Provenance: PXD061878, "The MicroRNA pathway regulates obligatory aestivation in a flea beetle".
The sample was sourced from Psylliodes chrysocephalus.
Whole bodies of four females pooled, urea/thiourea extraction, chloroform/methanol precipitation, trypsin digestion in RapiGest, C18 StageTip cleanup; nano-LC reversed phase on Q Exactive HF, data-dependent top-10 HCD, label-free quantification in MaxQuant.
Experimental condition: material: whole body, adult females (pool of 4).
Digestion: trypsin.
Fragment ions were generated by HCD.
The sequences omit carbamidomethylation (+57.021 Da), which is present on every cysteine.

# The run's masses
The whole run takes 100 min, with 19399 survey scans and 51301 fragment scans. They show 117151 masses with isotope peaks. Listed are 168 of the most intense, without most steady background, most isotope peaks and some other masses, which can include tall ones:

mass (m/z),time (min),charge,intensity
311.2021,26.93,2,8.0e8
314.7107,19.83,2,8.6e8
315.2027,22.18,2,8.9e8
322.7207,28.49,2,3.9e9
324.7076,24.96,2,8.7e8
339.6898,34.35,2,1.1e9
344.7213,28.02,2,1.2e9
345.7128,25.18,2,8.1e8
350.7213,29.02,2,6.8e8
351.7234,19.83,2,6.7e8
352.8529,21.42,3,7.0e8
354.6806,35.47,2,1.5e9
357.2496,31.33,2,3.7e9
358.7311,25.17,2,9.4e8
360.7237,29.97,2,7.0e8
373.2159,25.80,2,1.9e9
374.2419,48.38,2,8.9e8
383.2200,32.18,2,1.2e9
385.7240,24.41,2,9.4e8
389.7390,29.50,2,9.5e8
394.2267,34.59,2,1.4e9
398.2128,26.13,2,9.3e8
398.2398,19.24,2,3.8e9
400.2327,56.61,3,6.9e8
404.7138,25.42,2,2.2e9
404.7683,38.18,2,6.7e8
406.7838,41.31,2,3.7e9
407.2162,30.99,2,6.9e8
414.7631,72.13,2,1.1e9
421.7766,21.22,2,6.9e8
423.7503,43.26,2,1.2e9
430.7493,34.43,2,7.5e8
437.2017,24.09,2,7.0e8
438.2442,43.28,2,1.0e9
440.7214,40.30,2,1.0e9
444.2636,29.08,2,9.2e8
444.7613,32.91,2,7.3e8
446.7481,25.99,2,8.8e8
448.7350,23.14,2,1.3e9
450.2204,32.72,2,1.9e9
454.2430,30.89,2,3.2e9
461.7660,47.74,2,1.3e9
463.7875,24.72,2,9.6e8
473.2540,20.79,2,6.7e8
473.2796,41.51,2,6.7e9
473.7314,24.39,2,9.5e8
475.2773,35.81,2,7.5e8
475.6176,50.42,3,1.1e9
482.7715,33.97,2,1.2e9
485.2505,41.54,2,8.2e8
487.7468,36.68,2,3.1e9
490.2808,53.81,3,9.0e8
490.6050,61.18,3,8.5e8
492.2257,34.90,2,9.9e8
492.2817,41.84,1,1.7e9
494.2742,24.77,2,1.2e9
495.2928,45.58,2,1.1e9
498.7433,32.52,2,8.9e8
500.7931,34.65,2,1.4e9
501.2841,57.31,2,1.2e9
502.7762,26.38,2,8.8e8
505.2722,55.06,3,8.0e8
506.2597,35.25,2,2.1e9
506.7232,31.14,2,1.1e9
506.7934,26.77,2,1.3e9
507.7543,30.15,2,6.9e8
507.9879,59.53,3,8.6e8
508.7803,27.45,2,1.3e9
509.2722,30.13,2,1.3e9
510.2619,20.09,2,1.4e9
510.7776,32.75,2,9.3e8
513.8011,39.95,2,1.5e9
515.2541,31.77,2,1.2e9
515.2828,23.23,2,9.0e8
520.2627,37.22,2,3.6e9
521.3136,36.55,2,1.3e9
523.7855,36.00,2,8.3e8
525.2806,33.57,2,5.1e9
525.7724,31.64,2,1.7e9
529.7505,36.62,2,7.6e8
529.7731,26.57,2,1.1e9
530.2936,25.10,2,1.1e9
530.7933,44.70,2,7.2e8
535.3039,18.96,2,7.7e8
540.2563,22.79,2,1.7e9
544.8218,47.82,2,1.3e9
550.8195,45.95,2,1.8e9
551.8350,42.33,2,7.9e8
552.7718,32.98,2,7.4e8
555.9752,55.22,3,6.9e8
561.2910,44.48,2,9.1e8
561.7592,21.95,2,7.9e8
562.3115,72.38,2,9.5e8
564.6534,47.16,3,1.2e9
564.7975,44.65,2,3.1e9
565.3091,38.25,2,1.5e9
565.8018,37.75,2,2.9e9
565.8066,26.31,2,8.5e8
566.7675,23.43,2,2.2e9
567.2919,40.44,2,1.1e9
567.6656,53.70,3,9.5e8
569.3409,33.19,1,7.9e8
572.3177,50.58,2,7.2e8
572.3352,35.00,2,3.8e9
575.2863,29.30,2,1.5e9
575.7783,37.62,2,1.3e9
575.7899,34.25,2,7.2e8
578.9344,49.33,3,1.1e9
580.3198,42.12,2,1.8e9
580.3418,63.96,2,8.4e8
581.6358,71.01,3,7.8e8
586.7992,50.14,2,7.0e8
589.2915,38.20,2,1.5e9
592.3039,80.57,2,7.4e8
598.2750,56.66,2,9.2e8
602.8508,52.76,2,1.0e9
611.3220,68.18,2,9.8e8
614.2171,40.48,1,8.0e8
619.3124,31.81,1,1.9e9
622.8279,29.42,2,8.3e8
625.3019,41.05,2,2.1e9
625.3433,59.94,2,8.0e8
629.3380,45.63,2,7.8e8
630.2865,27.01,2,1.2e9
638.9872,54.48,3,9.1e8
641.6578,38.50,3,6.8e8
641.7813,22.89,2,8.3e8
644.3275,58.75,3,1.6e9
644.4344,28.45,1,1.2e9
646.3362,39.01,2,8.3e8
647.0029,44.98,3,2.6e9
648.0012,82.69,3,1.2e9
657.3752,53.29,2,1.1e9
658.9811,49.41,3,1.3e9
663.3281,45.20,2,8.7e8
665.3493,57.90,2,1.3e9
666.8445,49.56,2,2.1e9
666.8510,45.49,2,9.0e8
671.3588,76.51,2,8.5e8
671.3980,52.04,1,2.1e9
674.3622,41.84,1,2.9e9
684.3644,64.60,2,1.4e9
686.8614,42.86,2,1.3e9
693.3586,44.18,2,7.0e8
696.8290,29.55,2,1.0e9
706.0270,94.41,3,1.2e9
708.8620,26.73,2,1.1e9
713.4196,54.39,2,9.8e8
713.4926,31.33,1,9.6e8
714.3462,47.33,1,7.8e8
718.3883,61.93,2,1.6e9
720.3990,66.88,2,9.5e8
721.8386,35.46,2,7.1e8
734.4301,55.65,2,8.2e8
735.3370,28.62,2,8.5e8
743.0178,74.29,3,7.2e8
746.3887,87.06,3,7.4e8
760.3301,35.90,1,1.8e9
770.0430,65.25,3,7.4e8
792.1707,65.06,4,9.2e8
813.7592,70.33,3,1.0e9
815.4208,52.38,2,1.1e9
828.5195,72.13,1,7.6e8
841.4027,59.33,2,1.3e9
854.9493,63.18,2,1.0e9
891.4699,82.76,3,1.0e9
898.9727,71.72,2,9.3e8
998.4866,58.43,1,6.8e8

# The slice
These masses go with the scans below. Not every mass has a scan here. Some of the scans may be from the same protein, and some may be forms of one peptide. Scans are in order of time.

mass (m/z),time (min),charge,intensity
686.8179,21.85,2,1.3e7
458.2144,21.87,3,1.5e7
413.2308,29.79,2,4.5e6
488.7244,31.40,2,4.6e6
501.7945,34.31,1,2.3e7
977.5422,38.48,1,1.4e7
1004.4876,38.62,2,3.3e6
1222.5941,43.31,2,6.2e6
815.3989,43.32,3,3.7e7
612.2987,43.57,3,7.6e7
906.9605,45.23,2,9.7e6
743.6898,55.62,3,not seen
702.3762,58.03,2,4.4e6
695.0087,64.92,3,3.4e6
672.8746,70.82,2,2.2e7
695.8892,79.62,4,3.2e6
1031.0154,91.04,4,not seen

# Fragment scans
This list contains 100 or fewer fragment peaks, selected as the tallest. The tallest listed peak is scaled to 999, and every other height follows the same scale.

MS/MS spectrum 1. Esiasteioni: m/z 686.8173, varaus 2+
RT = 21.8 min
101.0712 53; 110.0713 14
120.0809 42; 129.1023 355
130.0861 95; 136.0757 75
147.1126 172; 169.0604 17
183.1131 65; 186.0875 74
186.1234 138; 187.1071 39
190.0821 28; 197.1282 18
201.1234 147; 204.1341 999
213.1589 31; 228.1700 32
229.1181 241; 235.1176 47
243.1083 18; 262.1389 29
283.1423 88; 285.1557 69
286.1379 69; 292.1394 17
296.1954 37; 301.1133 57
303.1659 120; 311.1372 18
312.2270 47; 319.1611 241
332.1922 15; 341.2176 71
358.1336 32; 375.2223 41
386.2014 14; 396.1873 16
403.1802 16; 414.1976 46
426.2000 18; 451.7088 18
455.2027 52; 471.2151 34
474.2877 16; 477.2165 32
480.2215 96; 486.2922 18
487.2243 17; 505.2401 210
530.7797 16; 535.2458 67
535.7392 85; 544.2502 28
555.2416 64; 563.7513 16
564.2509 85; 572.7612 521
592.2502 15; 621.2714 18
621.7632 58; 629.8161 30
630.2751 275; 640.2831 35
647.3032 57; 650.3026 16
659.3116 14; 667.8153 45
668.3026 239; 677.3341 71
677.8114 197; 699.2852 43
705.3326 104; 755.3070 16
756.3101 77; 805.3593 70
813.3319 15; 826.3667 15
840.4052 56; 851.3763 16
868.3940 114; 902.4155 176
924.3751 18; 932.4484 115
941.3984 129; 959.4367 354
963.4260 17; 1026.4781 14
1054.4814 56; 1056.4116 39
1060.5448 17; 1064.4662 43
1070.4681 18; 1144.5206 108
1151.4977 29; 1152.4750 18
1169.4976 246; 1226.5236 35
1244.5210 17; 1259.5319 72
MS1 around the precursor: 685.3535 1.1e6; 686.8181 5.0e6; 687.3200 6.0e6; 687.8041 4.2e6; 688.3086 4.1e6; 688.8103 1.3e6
Peak annotations:
mz,ion
101.0712,Q immonium
110.0713,H immonium
129.1023,y1-H2O
130.0861,y1-NH3
136.0757,Y immonium
147.1126,y1
186.0875,GQ internal
186.1234,y2-H2O
187.1071,y2-NH3
201.1234,a2
204.1341,y2
229.1181,b2
235.1176,PH internal
243.1083,GQG internal
283.1423,QGP internal
286.1379,b3
292.1394,GPH internal
301.1133,DGQ internal
319.1611,y3
358.1336,DGQG internal
386.2014,a4
396.1873,b4-H2O
403.1802,y6^2
414.1976,b4
451.7088,y7^2
455.2027,GPHY internal
471.2151,b5
480.2215,y8^2
487.2243,y4-H2O
505.2401,y4
535.2458,y9-H2O^2
535.7392,y9-NH3^2
544.2502,y9^2
563.7513,y10-H2O^2
564.2509,y10-NH3^2
572.7612,y10^2
621.2714,y11-H2O^2
621.7632,y11-NH3^2
630.2751,y11^2
668.3026,y5
677.3341,a7
677.8114,prec-H2O^2
699.2852,PHYWD internal
705.3326,b7
756.3101,PHYWDG internal
805.3593,y6
868.3940,b8
902.4155,y7
959.4367,y8
1026.4781,a9
1054.4814,b9
1070.4681,y9-NH3
1144.5206,y10
1151.4977,b10-H2O
1152.4750,b10-NH3
1169.4976,b10
1226.5236,b11
1259.5319,y11
Best match: LDGQGPHYWDGK (0.99)

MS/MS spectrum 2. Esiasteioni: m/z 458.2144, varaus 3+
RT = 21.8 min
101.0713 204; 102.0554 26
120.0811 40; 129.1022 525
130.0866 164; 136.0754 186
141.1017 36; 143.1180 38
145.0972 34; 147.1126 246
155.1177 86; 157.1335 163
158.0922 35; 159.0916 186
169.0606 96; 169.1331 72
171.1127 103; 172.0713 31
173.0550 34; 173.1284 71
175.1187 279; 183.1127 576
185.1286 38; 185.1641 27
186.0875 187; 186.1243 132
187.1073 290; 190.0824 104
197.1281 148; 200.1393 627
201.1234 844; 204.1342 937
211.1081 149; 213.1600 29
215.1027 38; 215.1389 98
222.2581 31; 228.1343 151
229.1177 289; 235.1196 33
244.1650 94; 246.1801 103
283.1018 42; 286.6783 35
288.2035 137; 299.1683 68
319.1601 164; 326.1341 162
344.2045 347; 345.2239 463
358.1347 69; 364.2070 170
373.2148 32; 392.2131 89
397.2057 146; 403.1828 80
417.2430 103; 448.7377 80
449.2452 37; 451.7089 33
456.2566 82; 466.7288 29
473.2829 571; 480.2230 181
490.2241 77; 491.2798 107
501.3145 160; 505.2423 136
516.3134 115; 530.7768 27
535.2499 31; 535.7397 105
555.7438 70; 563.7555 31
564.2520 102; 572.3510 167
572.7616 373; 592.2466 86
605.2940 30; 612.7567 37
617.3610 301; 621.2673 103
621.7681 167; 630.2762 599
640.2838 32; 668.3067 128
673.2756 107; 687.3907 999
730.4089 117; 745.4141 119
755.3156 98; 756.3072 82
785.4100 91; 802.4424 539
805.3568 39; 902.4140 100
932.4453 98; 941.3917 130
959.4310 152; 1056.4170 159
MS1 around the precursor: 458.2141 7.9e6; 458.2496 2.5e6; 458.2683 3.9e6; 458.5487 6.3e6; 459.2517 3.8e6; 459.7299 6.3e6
Same neutral mass as scan 1, at another charge and at about the same time. Recurring here: scan 1's y6, y6^2, y7, y7^2, y8, y8^2, y10^2 and y11^2.
Peak annotations:
mz,ion
101.0713,Q immonium
129.1022,y1-H2O
130.0866,y1-NH3
136.0754,Y immonium
147.1126,y1
159.0916,W immonium
186.1243,y2-H2O
187.1073,y2-NH3
201.1234,a2
204.1342,y2
211.1081,b2-H2O
229.1177,b2
319.1601,y3
358.1347,DGQG internal
403.1828,y6^2
451.7089,y7^2
480.2230,y8^2
505.2423,y4
535.2499,y9-H2O^2
535.7397,y9-NH3^2
563.7555,y10-H2O^2
564.2520,y10-NH3^2
572.7616,y10^2
621.2673,y11-H2O^2
621.7681,y11-NH3^2
630.2762,y11^2
668.3067,y5
756.3072,PHYWDG internal
805.3568,y6
902.4140,y7
959.4310,y8
Best match: LDGQGPHYWDGK (0.99)

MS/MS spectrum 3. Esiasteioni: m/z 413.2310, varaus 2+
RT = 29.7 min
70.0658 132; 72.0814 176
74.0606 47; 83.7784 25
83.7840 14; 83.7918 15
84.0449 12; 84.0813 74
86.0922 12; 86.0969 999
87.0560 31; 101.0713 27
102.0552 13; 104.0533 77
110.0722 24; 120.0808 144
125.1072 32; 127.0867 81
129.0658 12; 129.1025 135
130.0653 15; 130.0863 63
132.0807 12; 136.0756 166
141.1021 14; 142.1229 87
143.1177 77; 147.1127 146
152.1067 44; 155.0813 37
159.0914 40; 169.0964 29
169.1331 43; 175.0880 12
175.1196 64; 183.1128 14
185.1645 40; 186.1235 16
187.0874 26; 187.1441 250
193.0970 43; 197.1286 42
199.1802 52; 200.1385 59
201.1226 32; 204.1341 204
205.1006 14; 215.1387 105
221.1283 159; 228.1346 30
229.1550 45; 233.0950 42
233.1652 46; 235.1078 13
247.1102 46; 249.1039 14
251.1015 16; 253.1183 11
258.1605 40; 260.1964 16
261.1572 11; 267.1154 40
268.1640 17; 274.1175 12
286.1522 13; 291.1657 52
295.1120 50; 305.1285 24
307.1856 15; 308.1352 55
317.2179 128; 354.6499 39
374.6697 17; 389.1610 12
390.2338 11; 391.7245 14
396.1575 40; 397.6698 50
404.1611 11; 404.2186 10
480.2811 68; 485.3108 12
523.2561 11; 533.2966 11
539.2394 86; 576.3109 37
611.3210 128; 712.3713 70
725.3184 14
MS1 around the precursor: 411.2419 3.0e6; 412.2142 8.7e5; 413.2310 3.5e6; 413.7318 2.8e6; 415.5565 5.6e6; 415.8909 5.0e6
Peak annotations:
mz,ion
74.0606,T immonium
84.0813,K-NH3 immonium
86.0969,L/I immonium
104.0533,M immonium
129.1025,y1-H2O
130.0863,y1-NH3
136.0756,Y immonium
147.1127,y1
186.1235,y2-H2O
187.1441,a2
197.1286,b2-H2O
204.1341,y2
205.1006,TM-CO internal
215.1387,b2
233.0950,TM internal
267.1154,MY-CO internal
295.1120,MY internal
317.2179,y3
396.1575,TMY internal
480.2811,y4
611.3210,y5
712.3713,y6
Best match: LTMYLGK (0.99)

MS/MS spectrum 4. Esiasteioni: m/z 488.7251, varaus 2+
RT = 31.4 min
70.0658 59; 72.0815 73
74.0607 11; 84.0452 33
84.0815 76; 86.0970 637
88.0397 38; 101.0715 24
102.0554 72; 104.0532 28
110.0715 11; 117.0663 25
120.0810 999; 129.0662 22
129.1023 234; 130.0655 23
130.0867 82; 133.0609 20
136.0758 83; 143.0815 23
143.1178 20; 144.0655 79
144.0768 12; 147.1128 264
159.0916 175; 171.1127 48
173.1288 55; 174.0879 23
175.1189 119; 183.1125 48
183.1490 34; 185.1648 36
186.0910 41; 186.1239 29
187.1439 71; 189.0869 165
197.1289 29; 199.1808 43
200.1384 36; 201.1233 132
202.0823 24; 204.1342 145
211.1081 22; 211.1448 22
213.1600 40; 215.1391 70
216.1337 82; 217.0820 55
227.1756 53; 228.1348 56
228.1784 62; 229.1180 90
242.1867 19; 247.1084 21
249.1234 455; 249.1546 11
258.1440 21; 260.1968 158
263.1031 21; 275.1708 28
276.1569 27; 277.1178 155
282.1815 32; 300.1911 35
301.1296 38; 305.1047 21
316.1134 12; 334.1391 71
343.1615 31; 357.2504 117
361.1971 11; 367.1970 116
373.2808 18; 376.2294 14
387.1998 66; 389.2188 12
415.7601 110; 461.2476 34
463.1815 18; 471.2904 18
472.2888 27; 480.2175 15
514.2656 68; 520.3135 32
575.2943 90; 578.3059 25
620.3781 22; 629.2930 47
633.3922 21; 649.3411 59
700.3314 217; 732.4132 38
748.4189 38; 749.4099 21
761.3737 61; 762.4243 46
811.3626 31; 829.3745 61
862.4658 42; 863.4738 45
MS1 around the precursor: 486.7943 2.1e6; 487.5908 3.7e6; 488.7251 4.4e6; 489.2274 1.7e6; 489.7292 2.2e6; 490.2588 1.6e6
Peak annotations:
mz,ion
84.0452,E-H2O immonium
84.0815,K-NH3 immonium
88.0397,D immonium
102.0554,E immonium
120.0810,F immonium
129.1023,y1-H2O
130.0867,y1-NH3
136.0758,Y immonium
147.1128,y1
186.1239,y2-H2O
204.1342,y2
249.1234,a2
277.1178,b2
316.1134,EAD internal
334.1391,ADF internal
367.1970,y3
463.1815,b4
514.2656,y4
629.2930,y5
700.3314,y6
811.3626,y7-H2O
829.3745,y7
Best match: FEADFYGK (0.99)

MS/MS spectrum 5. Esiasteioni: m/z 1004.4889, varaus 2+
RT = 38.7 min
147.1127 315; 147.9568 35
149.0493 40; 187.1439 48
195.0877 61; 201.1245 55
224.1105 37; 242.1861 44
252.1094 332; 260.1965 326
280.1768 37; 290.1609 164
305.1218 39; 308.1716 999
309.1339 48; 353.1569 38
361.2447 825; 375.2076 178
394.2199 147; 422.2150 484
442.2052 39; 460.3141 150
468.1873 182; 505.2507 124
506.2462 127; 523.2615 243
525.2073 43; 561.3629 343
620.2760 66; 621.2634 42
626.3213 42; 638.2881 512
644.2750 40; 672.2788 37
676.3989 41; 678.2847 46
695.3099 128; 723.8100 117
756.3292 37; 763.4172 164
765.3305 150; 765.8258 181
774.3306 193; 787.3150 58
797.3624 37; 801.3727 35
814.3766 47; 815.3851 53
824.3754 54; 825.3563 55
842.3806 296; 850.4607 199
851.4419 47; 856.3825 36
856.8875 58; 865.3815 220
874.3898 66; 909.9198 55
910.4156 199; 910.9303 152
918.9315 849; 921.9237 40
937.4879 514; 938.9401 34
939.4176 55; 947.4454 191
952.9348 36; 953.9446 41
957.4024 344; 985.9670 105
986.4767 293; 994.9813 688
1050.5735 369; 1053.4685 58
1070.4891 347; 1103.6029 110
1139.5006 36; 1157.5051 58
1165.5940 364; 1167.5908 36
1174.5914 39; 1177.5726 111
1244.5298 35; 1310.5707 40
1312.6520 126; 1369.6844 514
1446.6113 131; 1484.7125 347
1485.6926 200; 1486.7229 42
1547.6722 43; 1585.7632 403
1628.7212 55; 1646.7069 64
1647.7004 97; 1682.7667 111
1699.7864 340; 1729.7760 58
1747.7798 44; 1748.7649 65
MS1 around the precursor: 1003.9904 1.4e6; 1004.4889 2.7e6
Peak annotations:
mz,ion
147.1127,y1
195.0877,GH internal
201.1245,IS internal
242.1861,y2-H2O
252.1094,HN internal
260.1965,y2
280.1768,a3
290.1609,b3-H2O
308.1716,b3
353.1569,HNT internal
361.2447,y3
394.2199,a4
422.2150,b4
460.3141,y4
505.2507,b5-H2O
523.2615,b5
561.3629,y5
620.2760,b6-H2O
621.2634,b6-NH3
638.2881,b6
678.2847,b7-NH3
695.3099,b7
723.8100,b14^2
763.4172,y7
765.3305,b15-H2O^2
765.8258,b15-NH3^2
774.3306,b15^2
824.3754,b8-H2O
825.3563,b8-NH3
842.3806,b8
850.4607,y8
865.3815,b17-H2O^2
874.3898,b17^2
909.9198,y17-H2O^2
910.4156,y17-NH3^2
918.9315,y17^2
921.9237,b18-H2O^2
937.4879,y9
938.9401,y18-NH3^2
947.4454,y18^2
957.4024,b9
994.9813,prec-H2O^2
1050.5735,y10
1053.4685,b10-NH3
1070.4891,b10
1139.5006,b11-H2O
1157.5051,b11
1165.5940,y11
1312.6520,y12
1369.6844,y13
1446.6113,b14
1484.7125,y14
1547.6722,b15
1585.7632,y15
1628.7212,b16-H2O
1646.7069,b16
1647.7004,b16 13C
1682.7667,y16-NH3
1699.7864,y16
1729.7760,b17-H2O
1747.7798,b17
Best match: LGHNTDGFDISSSDTVTIK with an M+1 precursor (0.99)

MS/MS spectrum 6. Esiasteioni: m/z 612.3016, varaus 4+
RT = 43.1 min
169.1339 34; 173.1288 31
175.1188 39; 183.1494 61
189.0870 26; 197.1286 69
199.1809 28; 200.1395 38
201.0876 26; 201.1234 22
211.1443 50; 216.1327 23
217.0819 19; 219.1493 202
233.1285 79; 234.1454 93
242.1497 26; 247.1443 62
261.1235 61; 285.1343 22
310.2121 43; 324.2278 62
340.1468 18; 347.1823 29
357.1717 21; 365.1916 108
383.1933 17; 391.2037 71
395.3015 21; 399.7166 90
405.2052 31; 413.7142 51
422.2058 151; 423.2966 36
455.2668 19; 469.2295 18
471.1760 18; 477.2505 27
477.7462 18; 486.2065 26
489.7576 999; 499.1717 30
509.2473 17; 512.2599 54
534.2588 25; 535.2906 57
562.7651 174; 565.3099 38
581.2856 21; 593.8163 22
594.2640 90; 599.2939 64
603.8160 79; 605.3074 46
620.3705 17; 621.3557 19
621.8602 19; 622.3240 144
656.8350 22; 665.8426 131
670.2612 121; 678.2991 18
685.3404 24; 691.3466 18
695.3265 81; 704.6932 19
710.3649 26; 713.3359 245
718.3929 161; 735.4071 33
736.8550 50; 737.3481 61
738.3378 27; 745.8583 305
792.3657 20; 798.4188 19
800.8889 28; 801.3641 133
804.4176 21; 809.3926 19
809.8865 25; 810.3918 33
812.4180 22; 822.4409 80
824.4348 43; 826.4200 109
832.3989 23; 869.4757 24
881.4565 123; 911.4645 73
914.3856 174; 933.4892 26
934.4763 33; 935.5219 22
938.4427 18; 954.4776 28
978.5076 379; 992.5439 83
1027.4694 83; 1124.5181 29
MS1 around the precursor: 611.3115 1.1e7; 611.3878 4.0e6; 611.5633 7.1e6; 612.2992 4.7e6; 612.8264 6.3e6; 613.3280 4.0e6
Peak annotations:
mz,ion
200.1395,a2
216.1327,y2-H2O
234.1454,y2
347.1823,b3-H2O
357.1717,b6^2
365.1916,b3
405.2052,b7-NH3^2
413.7142,b7^2
422.2058,y4
469.2295,b8-NH3^2
477.7462,b8^2
486.2065,HFSN internal
512.2599,b4
535.2906,y5
565.3099,y11^2
581.2856,b5-H2O
593.8163,y12^2
599.2939,b5
622.3240,y6
656.8350,y14-H2O^2
665.8426,y14^2
685.3404,a6
695.3265,b6-H2O
713.3359,b6
735.4071,y7
736.8550,y15-H2O^2
737.3481,y15-NH3^2
745.8583,y15^2
800.8889,y16-H2O^2
809.3926,b7-NH3
809.8865,y16^2
810.3918,y16^2 13C
822.4409,y8
826.4200,b7
935.5219,y9
954.4776,b8
992.5439,y10
Best match: NLHFSNLQCSGGHGLSLSIGMSK with an M+2 precursor (0.99)

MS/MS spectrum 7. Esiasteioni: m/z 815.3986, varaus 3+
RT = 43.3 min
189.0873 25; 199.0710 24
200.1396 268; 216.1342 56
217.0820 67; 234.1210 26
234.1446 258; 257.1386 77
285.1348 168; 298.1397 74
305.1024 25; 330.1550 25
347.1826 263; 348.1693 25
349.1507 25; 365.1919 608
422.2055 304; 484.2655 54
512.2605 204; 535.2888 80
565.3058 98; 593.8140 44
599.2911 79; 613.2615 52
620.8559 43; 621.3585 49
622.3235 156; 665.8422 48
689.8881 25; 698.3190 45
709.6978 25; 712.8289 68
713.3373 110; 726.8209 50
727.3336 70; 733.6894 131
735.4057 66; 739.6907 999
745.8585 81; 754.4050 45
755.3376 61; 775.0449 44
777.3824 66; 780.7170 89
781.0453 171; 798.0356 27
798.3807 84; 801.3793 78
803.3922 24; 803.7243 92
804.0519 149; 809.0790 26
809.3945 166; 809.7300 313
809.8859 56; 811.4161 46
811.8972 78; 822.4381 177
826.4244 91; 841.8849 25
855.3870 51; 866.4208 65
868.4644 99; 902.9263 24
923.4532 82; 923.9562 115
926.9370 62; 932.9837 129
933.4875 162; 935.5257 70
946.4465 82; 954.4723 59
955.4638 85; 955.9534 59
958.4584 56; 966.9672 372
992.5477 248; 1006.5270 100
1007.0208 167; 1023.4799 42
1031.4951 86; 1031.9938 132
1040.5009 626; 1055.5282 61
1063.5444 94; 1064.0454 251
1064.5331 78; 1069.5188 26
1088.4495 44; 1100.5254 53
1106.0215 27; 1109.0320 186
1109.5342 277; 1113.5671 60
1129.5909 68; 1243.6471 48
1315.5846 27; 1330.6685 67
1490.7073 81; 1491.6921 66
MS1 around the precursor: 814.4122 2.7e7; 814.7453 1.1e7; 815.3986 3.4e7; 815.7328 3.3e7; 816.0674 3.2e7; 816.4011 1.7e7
Peak annotations:
mz,ion
200.1396,a2
216.1342,y2-H2O
234.1446,y2
257.1386,HF-CO internal
285.1348,HF internal
347.1826,b3-H2O
348.1693,b3-NH3
349.1507,FSN internal
365.1919,b3
422.2055,y4
484.2655,a4
512.2605,b4
535.2888,y5
565.3058,y11^2
593.8140,y12^2
599.2911,b5
622.3235,y6
665.8422,y14^2
713.3373,b6
726.8209,b13^2
735.4057,y7
739.6907,y21^3
745.8585,y15^2
755.3376,b14^2
777.3824,y22^3
801.3793,y16-NH3^2
809.3945,prec-H2O^3
809.7300,prec-NH3^3
809.8859,y16^2
822.4381,y8
826.4244,b7
855.3870,b16^2
866.4208,y17^2
902.9263,b17-H2O^2
923.4532,y18^2
923.9562,y18^2 13C
935.5257,y9
946.4465,b18-H2O^2
954.4723,b8
955.4638,b18^2
958.4584,y19-NH3^2
966.9672,y19^2
992.5477,y10
1031.4951,b20-H2O^2
1031.9938,b20-NH3^2
1040.5009,b20^2
1100.5254,y21-NH3^2
1106.0215,b21^2
1109.0320,y21^2
1109.5342,y21^2 13C
1129.5909,y11
1243.6471,y13
1315.5846,b12
1330.6685,y14
1490.7073,y15
Best match: NLHFSNLQCSGGHGLSLSIGMSK (0.99)

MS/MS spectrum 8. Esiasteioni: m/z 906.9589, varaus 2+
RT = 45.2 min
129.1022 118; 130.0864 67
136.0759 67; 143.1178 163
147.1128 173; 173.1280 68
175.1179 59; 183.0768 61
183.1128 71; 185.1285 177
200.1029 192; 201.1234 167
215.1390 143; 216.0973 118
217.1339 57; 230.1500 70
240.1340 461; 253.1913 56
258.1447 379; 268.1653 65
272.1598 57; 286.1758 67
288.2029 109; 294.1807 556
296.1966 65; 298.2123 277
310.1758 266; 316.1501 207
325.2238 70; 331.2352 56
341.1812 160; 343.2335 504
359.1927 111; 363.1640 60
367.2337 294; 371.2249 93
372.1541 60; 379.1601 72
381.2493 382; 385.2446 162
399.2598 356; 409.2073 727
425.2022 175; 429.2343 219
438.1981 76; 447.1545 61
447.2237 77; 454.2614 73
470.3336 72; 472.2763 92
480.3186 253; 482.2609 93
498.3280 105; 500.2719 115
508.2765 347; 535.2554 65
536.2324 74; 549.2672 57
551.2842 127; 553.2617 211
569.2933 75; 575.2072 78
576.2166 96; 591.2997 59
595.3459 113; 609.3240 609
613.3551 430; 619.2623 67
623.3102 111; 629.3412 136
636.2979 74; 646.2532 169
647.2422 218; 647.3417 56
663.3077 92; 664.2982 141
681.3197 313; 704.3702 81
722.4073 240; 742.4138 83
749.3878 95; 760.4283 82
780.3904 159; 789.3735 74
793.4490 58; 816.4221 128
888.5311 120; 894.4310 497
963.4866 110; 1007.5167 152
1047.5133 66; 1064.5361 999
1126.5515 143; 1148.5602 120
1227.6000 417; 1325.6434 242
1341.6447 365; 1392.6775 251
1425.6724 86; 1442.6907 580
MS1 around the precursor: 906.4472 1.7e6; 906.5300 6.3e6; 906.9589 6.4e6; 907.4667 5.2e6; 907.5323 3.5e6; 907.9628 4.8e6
Peak annotations:
mz,ion
129.1022,y1-H2O
130.0864,y1-NH3
136.0759,Y immonium
147.1128,y1
173.1280,a2
183.1128,b2-H2O
201.1234,b2
230.1500,a3
240.1340,b3-H2O
258.1447,b3
272.1598,GIT internal
310.1758,y2
343.2335,a4
359.1927,SGIT internal
371.2249,b4
372.1541,QQD internal
379.1601,TNY internal
425.2022,y3
454.2614,b5-H2O
472.2763,b5
535.2554,y4-H2O
536.2324,y4-NH3
553.2617,y4
569.2933,b6-NH3
663.3077,y5-H2O
664.2982,y5-NH3
681.3197,y5
749.3878,b7
780.3904,y6
789.3735,b8-NH3
894.4310,y7
1007.5167,y8
1047.5133,y9-NH3
1064.5361,y9
1227.6000,y10
1341.6447,y11
1425.6724,y12-NH3
1442.6907,y12
Best match: LSGITNYGINVQQDYK (0.99)

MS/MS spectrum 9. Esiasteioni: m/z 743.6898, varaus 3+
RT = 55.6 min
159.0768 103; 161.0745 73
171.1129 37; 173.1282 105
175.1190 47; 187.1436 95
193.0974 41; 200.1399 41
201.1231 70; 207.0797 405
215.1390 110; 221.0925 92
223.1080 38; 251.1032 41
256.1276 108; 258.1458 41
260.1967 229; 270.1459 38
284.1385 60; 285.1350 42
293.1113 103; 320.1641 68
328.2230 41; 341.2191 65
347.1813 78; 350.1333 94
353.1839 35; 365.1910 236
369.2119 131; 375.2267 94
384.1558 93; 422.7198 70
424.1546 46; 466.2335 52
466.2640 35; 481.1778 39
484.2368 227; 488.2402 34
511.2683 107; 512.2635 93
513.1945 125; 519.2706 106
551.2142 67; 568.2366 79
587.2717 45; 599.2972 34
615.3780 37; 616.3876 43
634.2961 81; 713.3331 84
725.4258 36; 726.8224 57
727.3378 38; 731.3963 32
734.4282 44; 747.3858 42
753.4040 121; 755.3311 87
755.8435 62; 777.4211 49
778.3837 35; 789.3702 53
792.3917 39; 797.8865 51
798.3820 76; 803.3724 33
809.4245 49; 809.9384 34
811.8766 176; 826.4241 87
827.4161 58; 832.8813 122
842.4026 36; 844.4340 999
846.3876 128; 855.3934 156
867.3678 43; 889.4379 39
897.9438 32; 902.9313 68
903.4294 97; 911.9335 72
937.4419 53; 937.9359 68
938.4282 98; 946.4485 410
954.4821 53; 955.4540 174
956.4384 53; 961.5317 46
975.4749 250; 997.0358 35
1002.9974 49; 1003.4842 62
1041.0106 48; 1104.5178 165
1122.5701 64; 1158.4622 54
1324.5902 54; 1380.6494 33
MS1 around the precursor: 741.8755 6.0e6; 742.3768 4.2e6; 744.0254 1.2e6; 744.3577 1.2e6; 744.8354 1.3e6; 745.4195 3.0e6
Relative to scan 7, this peptide measures about 215.13 Da lighter. Shared peaks include that scan's b5, b6, b7, b8, b13^2, b14^2, b16^2 and b18^2. Shifted by that mass: scan 7's y4 to 207.0797 (y2 here), y5 to 320.1641 (y3 here), y10 to 777.4211 (y8 here).
Peak annotations:
mz,ion
200.1399,a2
207.0797,y2
258.1458,GLS internal
320.1641,y3
347.1813,b3-H2O
365.1910,b3
512.2635,b4
599.2972,b5
713.3331,b6
726.8224,b13^2
755.3311,b14^2
777.4211,y8
803.3724,b15-NH3^2
811.8766,b15^2
826.4241,b7
846.3876,b16-H2O^2
855.3934,b16^2
902.9313,b17-H2O^2
903.4294,b17-NH3^2
911.9335,b17^2
937.4419,b8-NH3
946.4485,b18-H2O^2
954.4821,b8
955.4540,b18^2
1002.9974,b19-H2O^2
1003.4842,b19-NH3^2
Best match: NLHFSNLQCSGGHGLSLSIGM (0.99)

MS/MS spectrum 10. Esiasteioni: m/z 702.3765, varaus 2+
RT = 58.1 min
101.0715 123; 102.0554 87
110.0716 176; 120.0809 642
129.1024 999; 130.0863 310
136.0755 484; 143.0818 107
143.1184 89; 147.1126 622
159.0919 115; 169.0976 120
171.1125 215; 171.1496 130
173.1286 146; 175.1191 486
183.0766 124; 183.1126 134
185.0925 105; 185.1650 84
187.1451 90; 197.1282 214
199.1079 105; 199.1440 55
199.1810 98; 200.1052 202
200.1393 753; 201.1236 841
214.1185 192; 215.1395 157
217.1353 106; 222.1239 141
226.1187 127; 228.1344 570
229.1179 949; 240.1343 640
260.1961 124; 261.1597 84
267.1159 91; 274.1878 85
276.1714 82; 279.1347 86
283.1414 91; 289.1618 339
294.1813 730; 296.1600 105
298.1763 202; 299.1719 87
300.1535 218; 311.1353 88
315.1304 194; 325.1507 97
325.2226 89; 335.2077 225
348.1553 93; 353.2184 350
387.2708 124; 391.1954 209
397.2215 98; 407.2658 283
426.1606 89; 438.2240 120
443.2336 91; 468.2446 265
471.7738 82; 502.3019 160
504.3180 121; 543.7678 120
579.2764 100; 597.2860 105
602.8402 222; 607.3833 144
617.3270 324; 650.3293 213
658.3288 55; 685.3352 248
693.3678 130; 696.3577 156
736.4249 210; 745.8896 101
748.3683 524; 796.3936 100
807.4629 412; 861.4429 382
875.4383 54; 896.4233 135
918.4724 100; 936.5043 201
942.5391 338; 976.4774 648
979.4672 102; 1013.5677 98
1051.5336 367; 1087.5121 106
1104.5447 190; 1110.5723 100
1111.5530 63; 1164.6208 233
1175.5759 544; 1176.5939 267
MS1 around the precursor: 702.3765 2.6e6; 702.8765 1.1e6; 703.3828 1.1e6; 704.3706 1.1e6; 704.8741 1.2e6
Peak annotations:
mz,ion
101.0715,Q immonium
102.0554,E immonium
120.0809,F immonium
129.1024,y1-H2O
130.0863,y1-NH3
147.1126,y1
222.1239,b2-H2O
240.1343,b2
276.1714,y2-H2O
294.1813,y2
325.2226,a3
335.2077,b3-H2O
353.2184,b3
407.2658,y3
468.2446,b4
579.2764,b5-H2O
597.2860,b5
607.3833,y5
693.3678,prec-H2O^2
736.4249,y6
807.4629,y7
936.5043,y8
979.4672,b9-H2O
1051.5336,y9
1110.5723,b10
1164.6208,y10
Best match: [-17.0265]-QKLDEAESIIFK (0.99)

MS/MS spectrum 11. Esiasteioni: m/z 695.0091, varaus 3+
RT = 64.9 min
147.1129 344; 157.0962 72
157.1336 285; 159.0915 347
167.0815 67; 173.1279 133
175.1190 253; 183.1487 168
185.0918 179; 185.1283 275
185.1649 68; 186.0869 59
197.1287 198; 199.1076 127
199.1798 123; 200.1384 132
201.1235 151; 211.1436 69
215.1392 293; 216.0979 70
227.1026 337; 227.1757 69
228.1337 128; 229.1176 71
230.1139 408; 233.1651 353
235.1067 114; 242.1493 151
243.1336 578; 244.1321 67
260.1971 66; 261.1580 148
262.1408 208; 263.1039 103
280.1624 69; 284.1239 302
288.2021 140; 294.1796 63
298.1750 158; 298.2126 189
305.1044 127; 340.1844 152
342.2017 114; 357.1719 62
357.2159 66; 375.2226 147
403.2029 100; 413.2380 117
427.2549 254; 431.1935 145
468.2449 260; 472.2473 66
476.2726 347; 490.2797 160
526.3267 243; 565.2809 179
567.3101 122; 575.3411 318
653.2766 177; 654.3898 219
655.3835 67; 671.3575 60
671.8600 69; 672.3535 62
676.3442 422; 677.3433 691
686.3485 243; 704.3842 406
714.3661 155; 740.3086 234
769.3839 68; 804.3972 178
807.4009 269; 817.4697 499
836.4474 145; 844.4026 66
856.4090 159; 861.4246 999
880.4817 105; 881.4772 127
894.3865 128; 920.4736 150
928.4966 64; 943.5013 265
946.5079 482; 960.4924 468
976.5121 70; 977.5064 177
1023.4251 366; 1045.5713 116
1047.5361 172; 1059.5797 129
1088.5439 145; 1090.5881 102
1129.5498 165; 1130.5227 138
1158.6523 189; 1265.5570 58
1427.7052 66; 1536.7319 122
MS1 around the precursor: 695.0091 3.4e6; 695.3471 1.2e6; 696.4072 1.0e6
Peak annotations:
mz,ion
147.1129,y1
227.1026,b2-NH3
244.1321,b2
262.1408,y2
284.1239,PGE internal
342.2017,LEV internal
357.2159,y3-H2O
375.2226,y3
476.2726,y4
575.3411,y5
653.2766,b5
671.8600,y12^2
704.3842,y6
740.3086,b6
817.4697,y7
894.3865,b8
928.4966,y8-H2O
946.5079,y8
1023.4251,b9
1265.5570,b11
Best match: KDFMMSPGELELEVTLDK with an M+1 precursor (0.99)

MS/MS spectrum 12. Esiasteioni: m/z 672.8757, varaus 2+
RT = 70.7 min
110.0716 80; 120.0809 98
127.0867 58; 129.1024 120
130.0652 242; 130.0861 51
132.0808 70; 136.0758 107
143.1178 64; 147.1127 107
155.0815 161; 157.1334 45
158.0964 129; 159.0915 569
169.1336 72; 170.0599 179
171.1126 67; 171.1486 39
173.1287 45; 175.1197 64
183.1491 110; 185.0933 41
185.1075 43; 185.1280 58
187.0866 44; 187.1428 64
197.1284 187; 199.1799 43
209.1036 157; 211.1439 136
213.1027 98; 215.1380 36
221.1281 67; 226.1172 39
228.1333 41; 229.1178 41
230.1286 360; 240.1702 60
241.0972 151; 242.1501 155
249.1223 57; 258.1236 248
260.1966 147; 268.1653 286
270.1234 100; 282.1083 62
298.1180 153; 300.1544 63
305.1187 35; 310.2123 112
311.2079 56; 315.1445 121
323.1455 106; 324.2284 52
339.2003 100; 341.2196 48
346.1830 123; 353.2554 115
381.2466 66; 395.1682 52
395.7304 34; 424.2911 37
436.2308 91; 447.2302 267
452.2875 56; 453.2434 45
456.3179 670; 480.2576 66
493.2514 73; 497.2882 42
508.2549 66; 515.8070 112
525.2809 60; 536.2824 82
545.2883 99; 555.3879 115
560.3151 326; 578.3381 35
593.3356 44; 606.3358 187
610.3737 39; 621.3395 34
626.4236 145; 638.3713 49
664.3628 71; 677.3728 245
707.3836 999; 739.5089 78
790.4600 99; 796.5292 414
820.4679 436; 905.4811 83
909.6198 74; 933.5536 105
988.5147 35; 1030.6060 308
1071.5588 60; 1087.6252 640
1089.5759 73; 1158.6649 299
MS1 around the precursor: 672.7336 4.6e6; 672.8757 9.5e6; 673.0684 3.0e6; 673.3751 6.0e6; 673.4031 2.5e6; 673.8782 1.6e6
Peak annotations:
mz,ion
120.0809,F immonium
159.0915,W immonium
175.1197,y1
226.1172,AGP internal
230.1286,a2
258.1236,b2
268.1653,GPL internal
315.1445,b3
324.2284,PLI internal
339.2003,AGPL internal
346.1830,y3
381.2466,GPLI internal
447.2302,y4
497.2882,a5
515.8070,y9^2
525.2809,b5
560.3151,y5
610.3737,a6
638.3713,b6
664.3628,prec-NH3^2
707.3836,y6
820.4679,y7
933.5536,y8
1030.6060,y9
1087.6252,y10
1158.6649,y11
Best match: WAGPLIFITGNR (0.99)
Likely co-fragmented peptide: AHNIGIALDTTIGLAVPVIK/3 at m/z 672.73, with y1 147.1127, b2 209.1036, y2 260.1966, b3 323.1455, b4 436.2308, y4 456.3179, b5 493.2514, y5 555.3879, b6 606.3358, y6 626.4236, b7 677.3728, y7 739.5089, b8 790.4600, y8 796.5292, b9 905.4811

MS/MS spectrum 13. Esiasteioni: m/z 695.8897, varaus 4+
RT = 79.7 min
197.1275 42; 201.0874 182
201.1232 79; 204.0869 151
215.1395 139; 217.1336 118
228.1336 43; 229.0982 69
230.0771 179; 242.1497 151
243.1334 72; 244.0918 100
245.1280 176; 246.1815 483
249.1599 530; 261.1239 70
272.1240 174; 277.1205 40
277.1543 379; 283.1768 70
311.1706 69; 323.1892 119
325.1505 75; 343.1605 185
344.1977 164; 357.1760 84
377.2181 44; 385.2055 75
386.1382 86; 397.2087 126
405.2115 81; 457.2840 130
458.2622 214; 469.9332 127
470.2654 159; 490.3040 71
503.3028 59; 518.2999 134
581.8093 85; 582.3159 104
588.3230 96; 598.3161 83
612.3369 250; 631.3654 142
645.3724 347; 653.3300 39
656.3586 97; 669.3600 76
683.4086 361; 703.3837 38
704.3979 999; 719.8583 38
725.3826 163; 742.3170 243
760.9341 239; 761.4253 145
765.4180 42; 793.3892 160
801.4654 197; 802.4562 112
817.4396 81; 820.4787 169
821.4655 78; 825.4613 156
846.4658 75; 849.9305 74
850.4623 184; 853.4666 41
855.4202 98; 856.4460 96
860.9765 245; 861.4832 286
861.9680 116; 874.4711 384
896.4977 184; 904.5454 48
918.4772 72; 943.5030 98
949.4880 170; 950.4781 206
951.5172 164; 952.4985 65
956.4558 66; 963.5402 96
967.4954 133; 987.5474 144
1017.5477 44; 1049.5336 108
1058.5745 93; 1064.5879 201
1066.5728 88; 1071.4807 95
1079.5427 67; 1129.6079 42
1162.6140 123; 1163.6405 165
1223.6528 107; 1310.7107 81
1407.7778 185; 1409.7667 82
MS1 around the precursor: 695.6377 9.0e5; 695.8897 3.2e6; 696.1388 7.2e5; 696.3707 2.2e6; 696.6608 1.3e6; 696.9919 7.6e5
Peak annotations:
mz,ion
201.0874,AE internal
215.1395,EL-CO internal
217.1336,PF-CO internal
228.1336,LGG internal
242.1497,LGA internal
243.1334,EL internal
244.0918,GGE internal
245.1280,PF internal
246.1815,y2
249.1599,a2
272.1240,AAE internal
277.1543,b2
344.1977,PFV internal
357.1760,LGGE internal
385.2055,ELAA internal
405.2115,YLGA internal
457.2840,LPFV internal
458.2622,y4
469.9332,y12^3
470.2654,y12^3 13C
490.3040,a5
518.2999,b5
588.3230,PFVLM internal
683.4086,y6
704.3979,y12^2
725.3826,PFVLMH internal
760.9341,y13^2
802.4562,y7-H2O
820.4787,y7
825.4613,y14^2
856.4460,b9-H2O
860.9765,y15^2
861.4832,y15^2 13C
874.4711,b9
896.4977,y16^2
951.5172,y8
987.5474,b10
1017.5477,y18^2
1058.5745,b11
1064.5879,y9
1129.6079,b12
1163.6405,y10
1310.7107,y11
1407.7778,y12
Best match: LYLGALGGELAAELPFVLMHPKPDVK with an M+2 precursor (0.99)

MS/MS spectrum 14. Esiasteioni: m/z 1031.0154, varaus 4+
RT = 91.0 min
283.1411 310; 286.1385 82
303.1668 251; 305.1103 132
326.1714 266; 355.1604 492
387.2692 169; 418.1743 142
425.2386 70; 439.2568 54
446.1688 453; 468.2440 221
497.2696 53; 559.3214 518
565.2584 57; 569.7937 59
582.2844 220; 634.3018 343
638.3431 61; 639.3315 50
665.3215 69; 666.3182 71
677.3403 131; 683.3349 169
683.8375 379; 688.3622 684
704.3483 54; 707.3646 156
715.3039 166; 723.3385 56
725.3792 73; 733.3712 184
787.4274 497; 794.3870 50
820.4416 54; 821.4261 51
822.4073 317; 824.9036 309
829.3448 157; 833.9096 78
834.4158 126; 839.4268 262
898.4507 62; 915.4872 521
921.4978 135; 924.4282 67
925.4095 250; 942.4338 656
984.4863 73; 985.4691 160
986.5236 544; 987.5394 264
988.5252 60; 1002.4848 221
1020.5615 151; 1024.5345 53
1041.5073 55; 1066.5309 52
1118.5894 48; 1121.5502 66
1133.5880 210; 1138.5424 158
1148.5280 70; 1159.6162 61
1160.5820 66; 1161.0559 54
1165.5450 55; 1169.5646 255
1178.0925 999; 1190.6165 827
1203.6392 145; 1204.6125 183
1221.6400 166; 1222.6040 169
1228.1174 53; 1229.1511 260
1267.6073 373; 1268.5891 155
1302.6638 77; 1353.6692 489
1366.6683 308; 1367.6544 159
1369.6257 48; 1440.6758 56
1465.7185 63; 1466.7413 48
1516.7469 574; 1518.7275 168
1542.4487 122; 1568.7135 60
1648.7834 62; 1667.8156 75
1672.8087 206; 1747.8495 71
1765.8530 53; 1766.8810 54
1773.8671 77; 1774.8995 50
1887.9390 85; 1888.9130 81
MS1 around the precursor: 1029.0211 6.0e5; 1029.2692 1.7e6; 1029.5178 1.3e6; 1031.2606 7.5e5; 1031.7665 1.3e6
Peak annotations:
mz,ion
286.1385,b3
326.1714,PVE internal
355.1604,PQE internal
387.2692,y3
418.1743,a4
425.2386,PVEV internal
439.2568,LPVE internal
446.1688,b4
468.2440,PQEL internal
497.2696,PTANL internal
559.3214,y5
582.2844,PQELN internal
677.3403,y12^2
683.3349,PQELNT internal
688.3622,y6
715.3039,b7
787.4274,y7
829.3448,b8
898.4507,y8-NH3
915.4872,y8
924.4282,b9-H2O
925.4095,b9-NH3
942.4338,b9
986.5236,y9
1133.5880,y10
1138.5424,b11
1169.5646,y21-NH3^2
1178.0925,y21^2
1190.6165,y11
1267.6073,b12
1353.6692,y12
1366.6683,b13
1465.7185,b14
1516.7469,y13
1648.7834,b16-H2O
1672.8087,y15
1747.8495,b17-H2O
1765.8530,b17
1773.8671,y16
1887.9390,y17
Best match: DLGCPTANLPVEVVNSVPQELNTGVYYGFAQVEGDIVR with an M+1 precursor (0.98)

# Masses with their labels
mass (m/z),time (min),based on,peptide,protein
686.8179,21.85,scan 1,LDGQGPHYWDGK,endo-polygalacturonase (A0A9P0CLN2)
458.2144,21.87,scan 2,LDGQGPHYWDGK,endo-polygalacturonase (A0A9P0CLN2)
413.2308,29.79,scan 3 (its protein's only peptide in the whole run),LTMYLGK,Phosrestin-2 (A0A9P0D3Z7) (rests on one peptide)
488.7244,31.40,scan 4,FEADFYGK,Riboflavin kinase (A0A9P0CFX1)
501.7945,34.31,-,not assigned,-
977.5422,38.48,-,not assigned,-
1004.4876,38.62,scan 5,LGHNTDGFDISSSDTVTIK with an M+1 precursor,endo-polygalacturonase (A0A9P0CLN2)
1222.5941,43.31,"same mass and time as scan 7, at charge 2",NLHFSNLQCSGGHGLSLSIGMSK,endo-polygalacturonase (A0A9P0CLN2)
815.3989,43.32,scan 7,NLHFSNLQCSGGHGLSLSIGMSK,endo-polygalacturonase (A0A9P0CLN2)
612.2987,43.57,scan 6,NLHFSNLQCSGGHGLSLSIGMSK with an M+2 precursor,endo-polygalacturonase (A0A9P0CLN2)
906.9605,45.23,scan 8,LSGITNYGINVQQDYK,endo-polygalacturonase (A0A9P0CLN2)
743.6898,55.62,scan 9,NLHFSNLQCSGGHGLSLSIGM,endo-polygalacturonase (A0A9P0CLN2)
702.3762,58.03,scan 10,[-17.0265]-QKLDEAESIIFK,Riboflavin kinase (A0A9P0CFX1)
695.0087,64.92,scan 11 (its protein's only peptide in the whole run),KDFMMSPGELELEVTLDK with an M+1 precursor,Phosrestin-2 (A0A9P0D3Z7) (rests on one peptide)
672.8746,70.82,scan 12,WAGPLIFITGNR,endo-polygalacturonase (A0A9P0CLN2)
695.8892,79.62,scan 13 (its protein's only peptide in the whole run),LYLGALGGELAAELPFVLMHPKPDVK with an M+2 precursor,Phosrestin-2 (A0A9P0D3Z7) (rests on one peptide)
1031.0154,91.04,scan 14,DLGCPTANLPVEVVNSVPQELNTGVYYGFAQVEGDIVR with an M+1 precursor,Riboflavin kinase (A0A9P0CFX1)

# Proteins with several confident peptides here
- Scans 1, 2, 5, 6, 7, 8, 9 and 12: 6 peptides of endo-polygalacturonase (PSYICH_LOCUS1792, A0A9P0CLN2). These scans cover residues 86-97, 108-119, 178-196, 214-236 and 284-299 of its 374 residues.
- Scans 3, 11 and 13: 3 peptides of Phosrestin-2 (PSYICH_LOCUS13388, A0A9P0D3Z7). These scans cover residues 17-23, 184-201 and 325-350 of its 378 residues.
- Scans 4, 10 and 14: 3 peptides of Riboflavin kinase (PSYICH_LOCUS2829, A0A9P0CFX1). These scans cover residues 23-60, 87-94 and 129-140 of its 147 residues.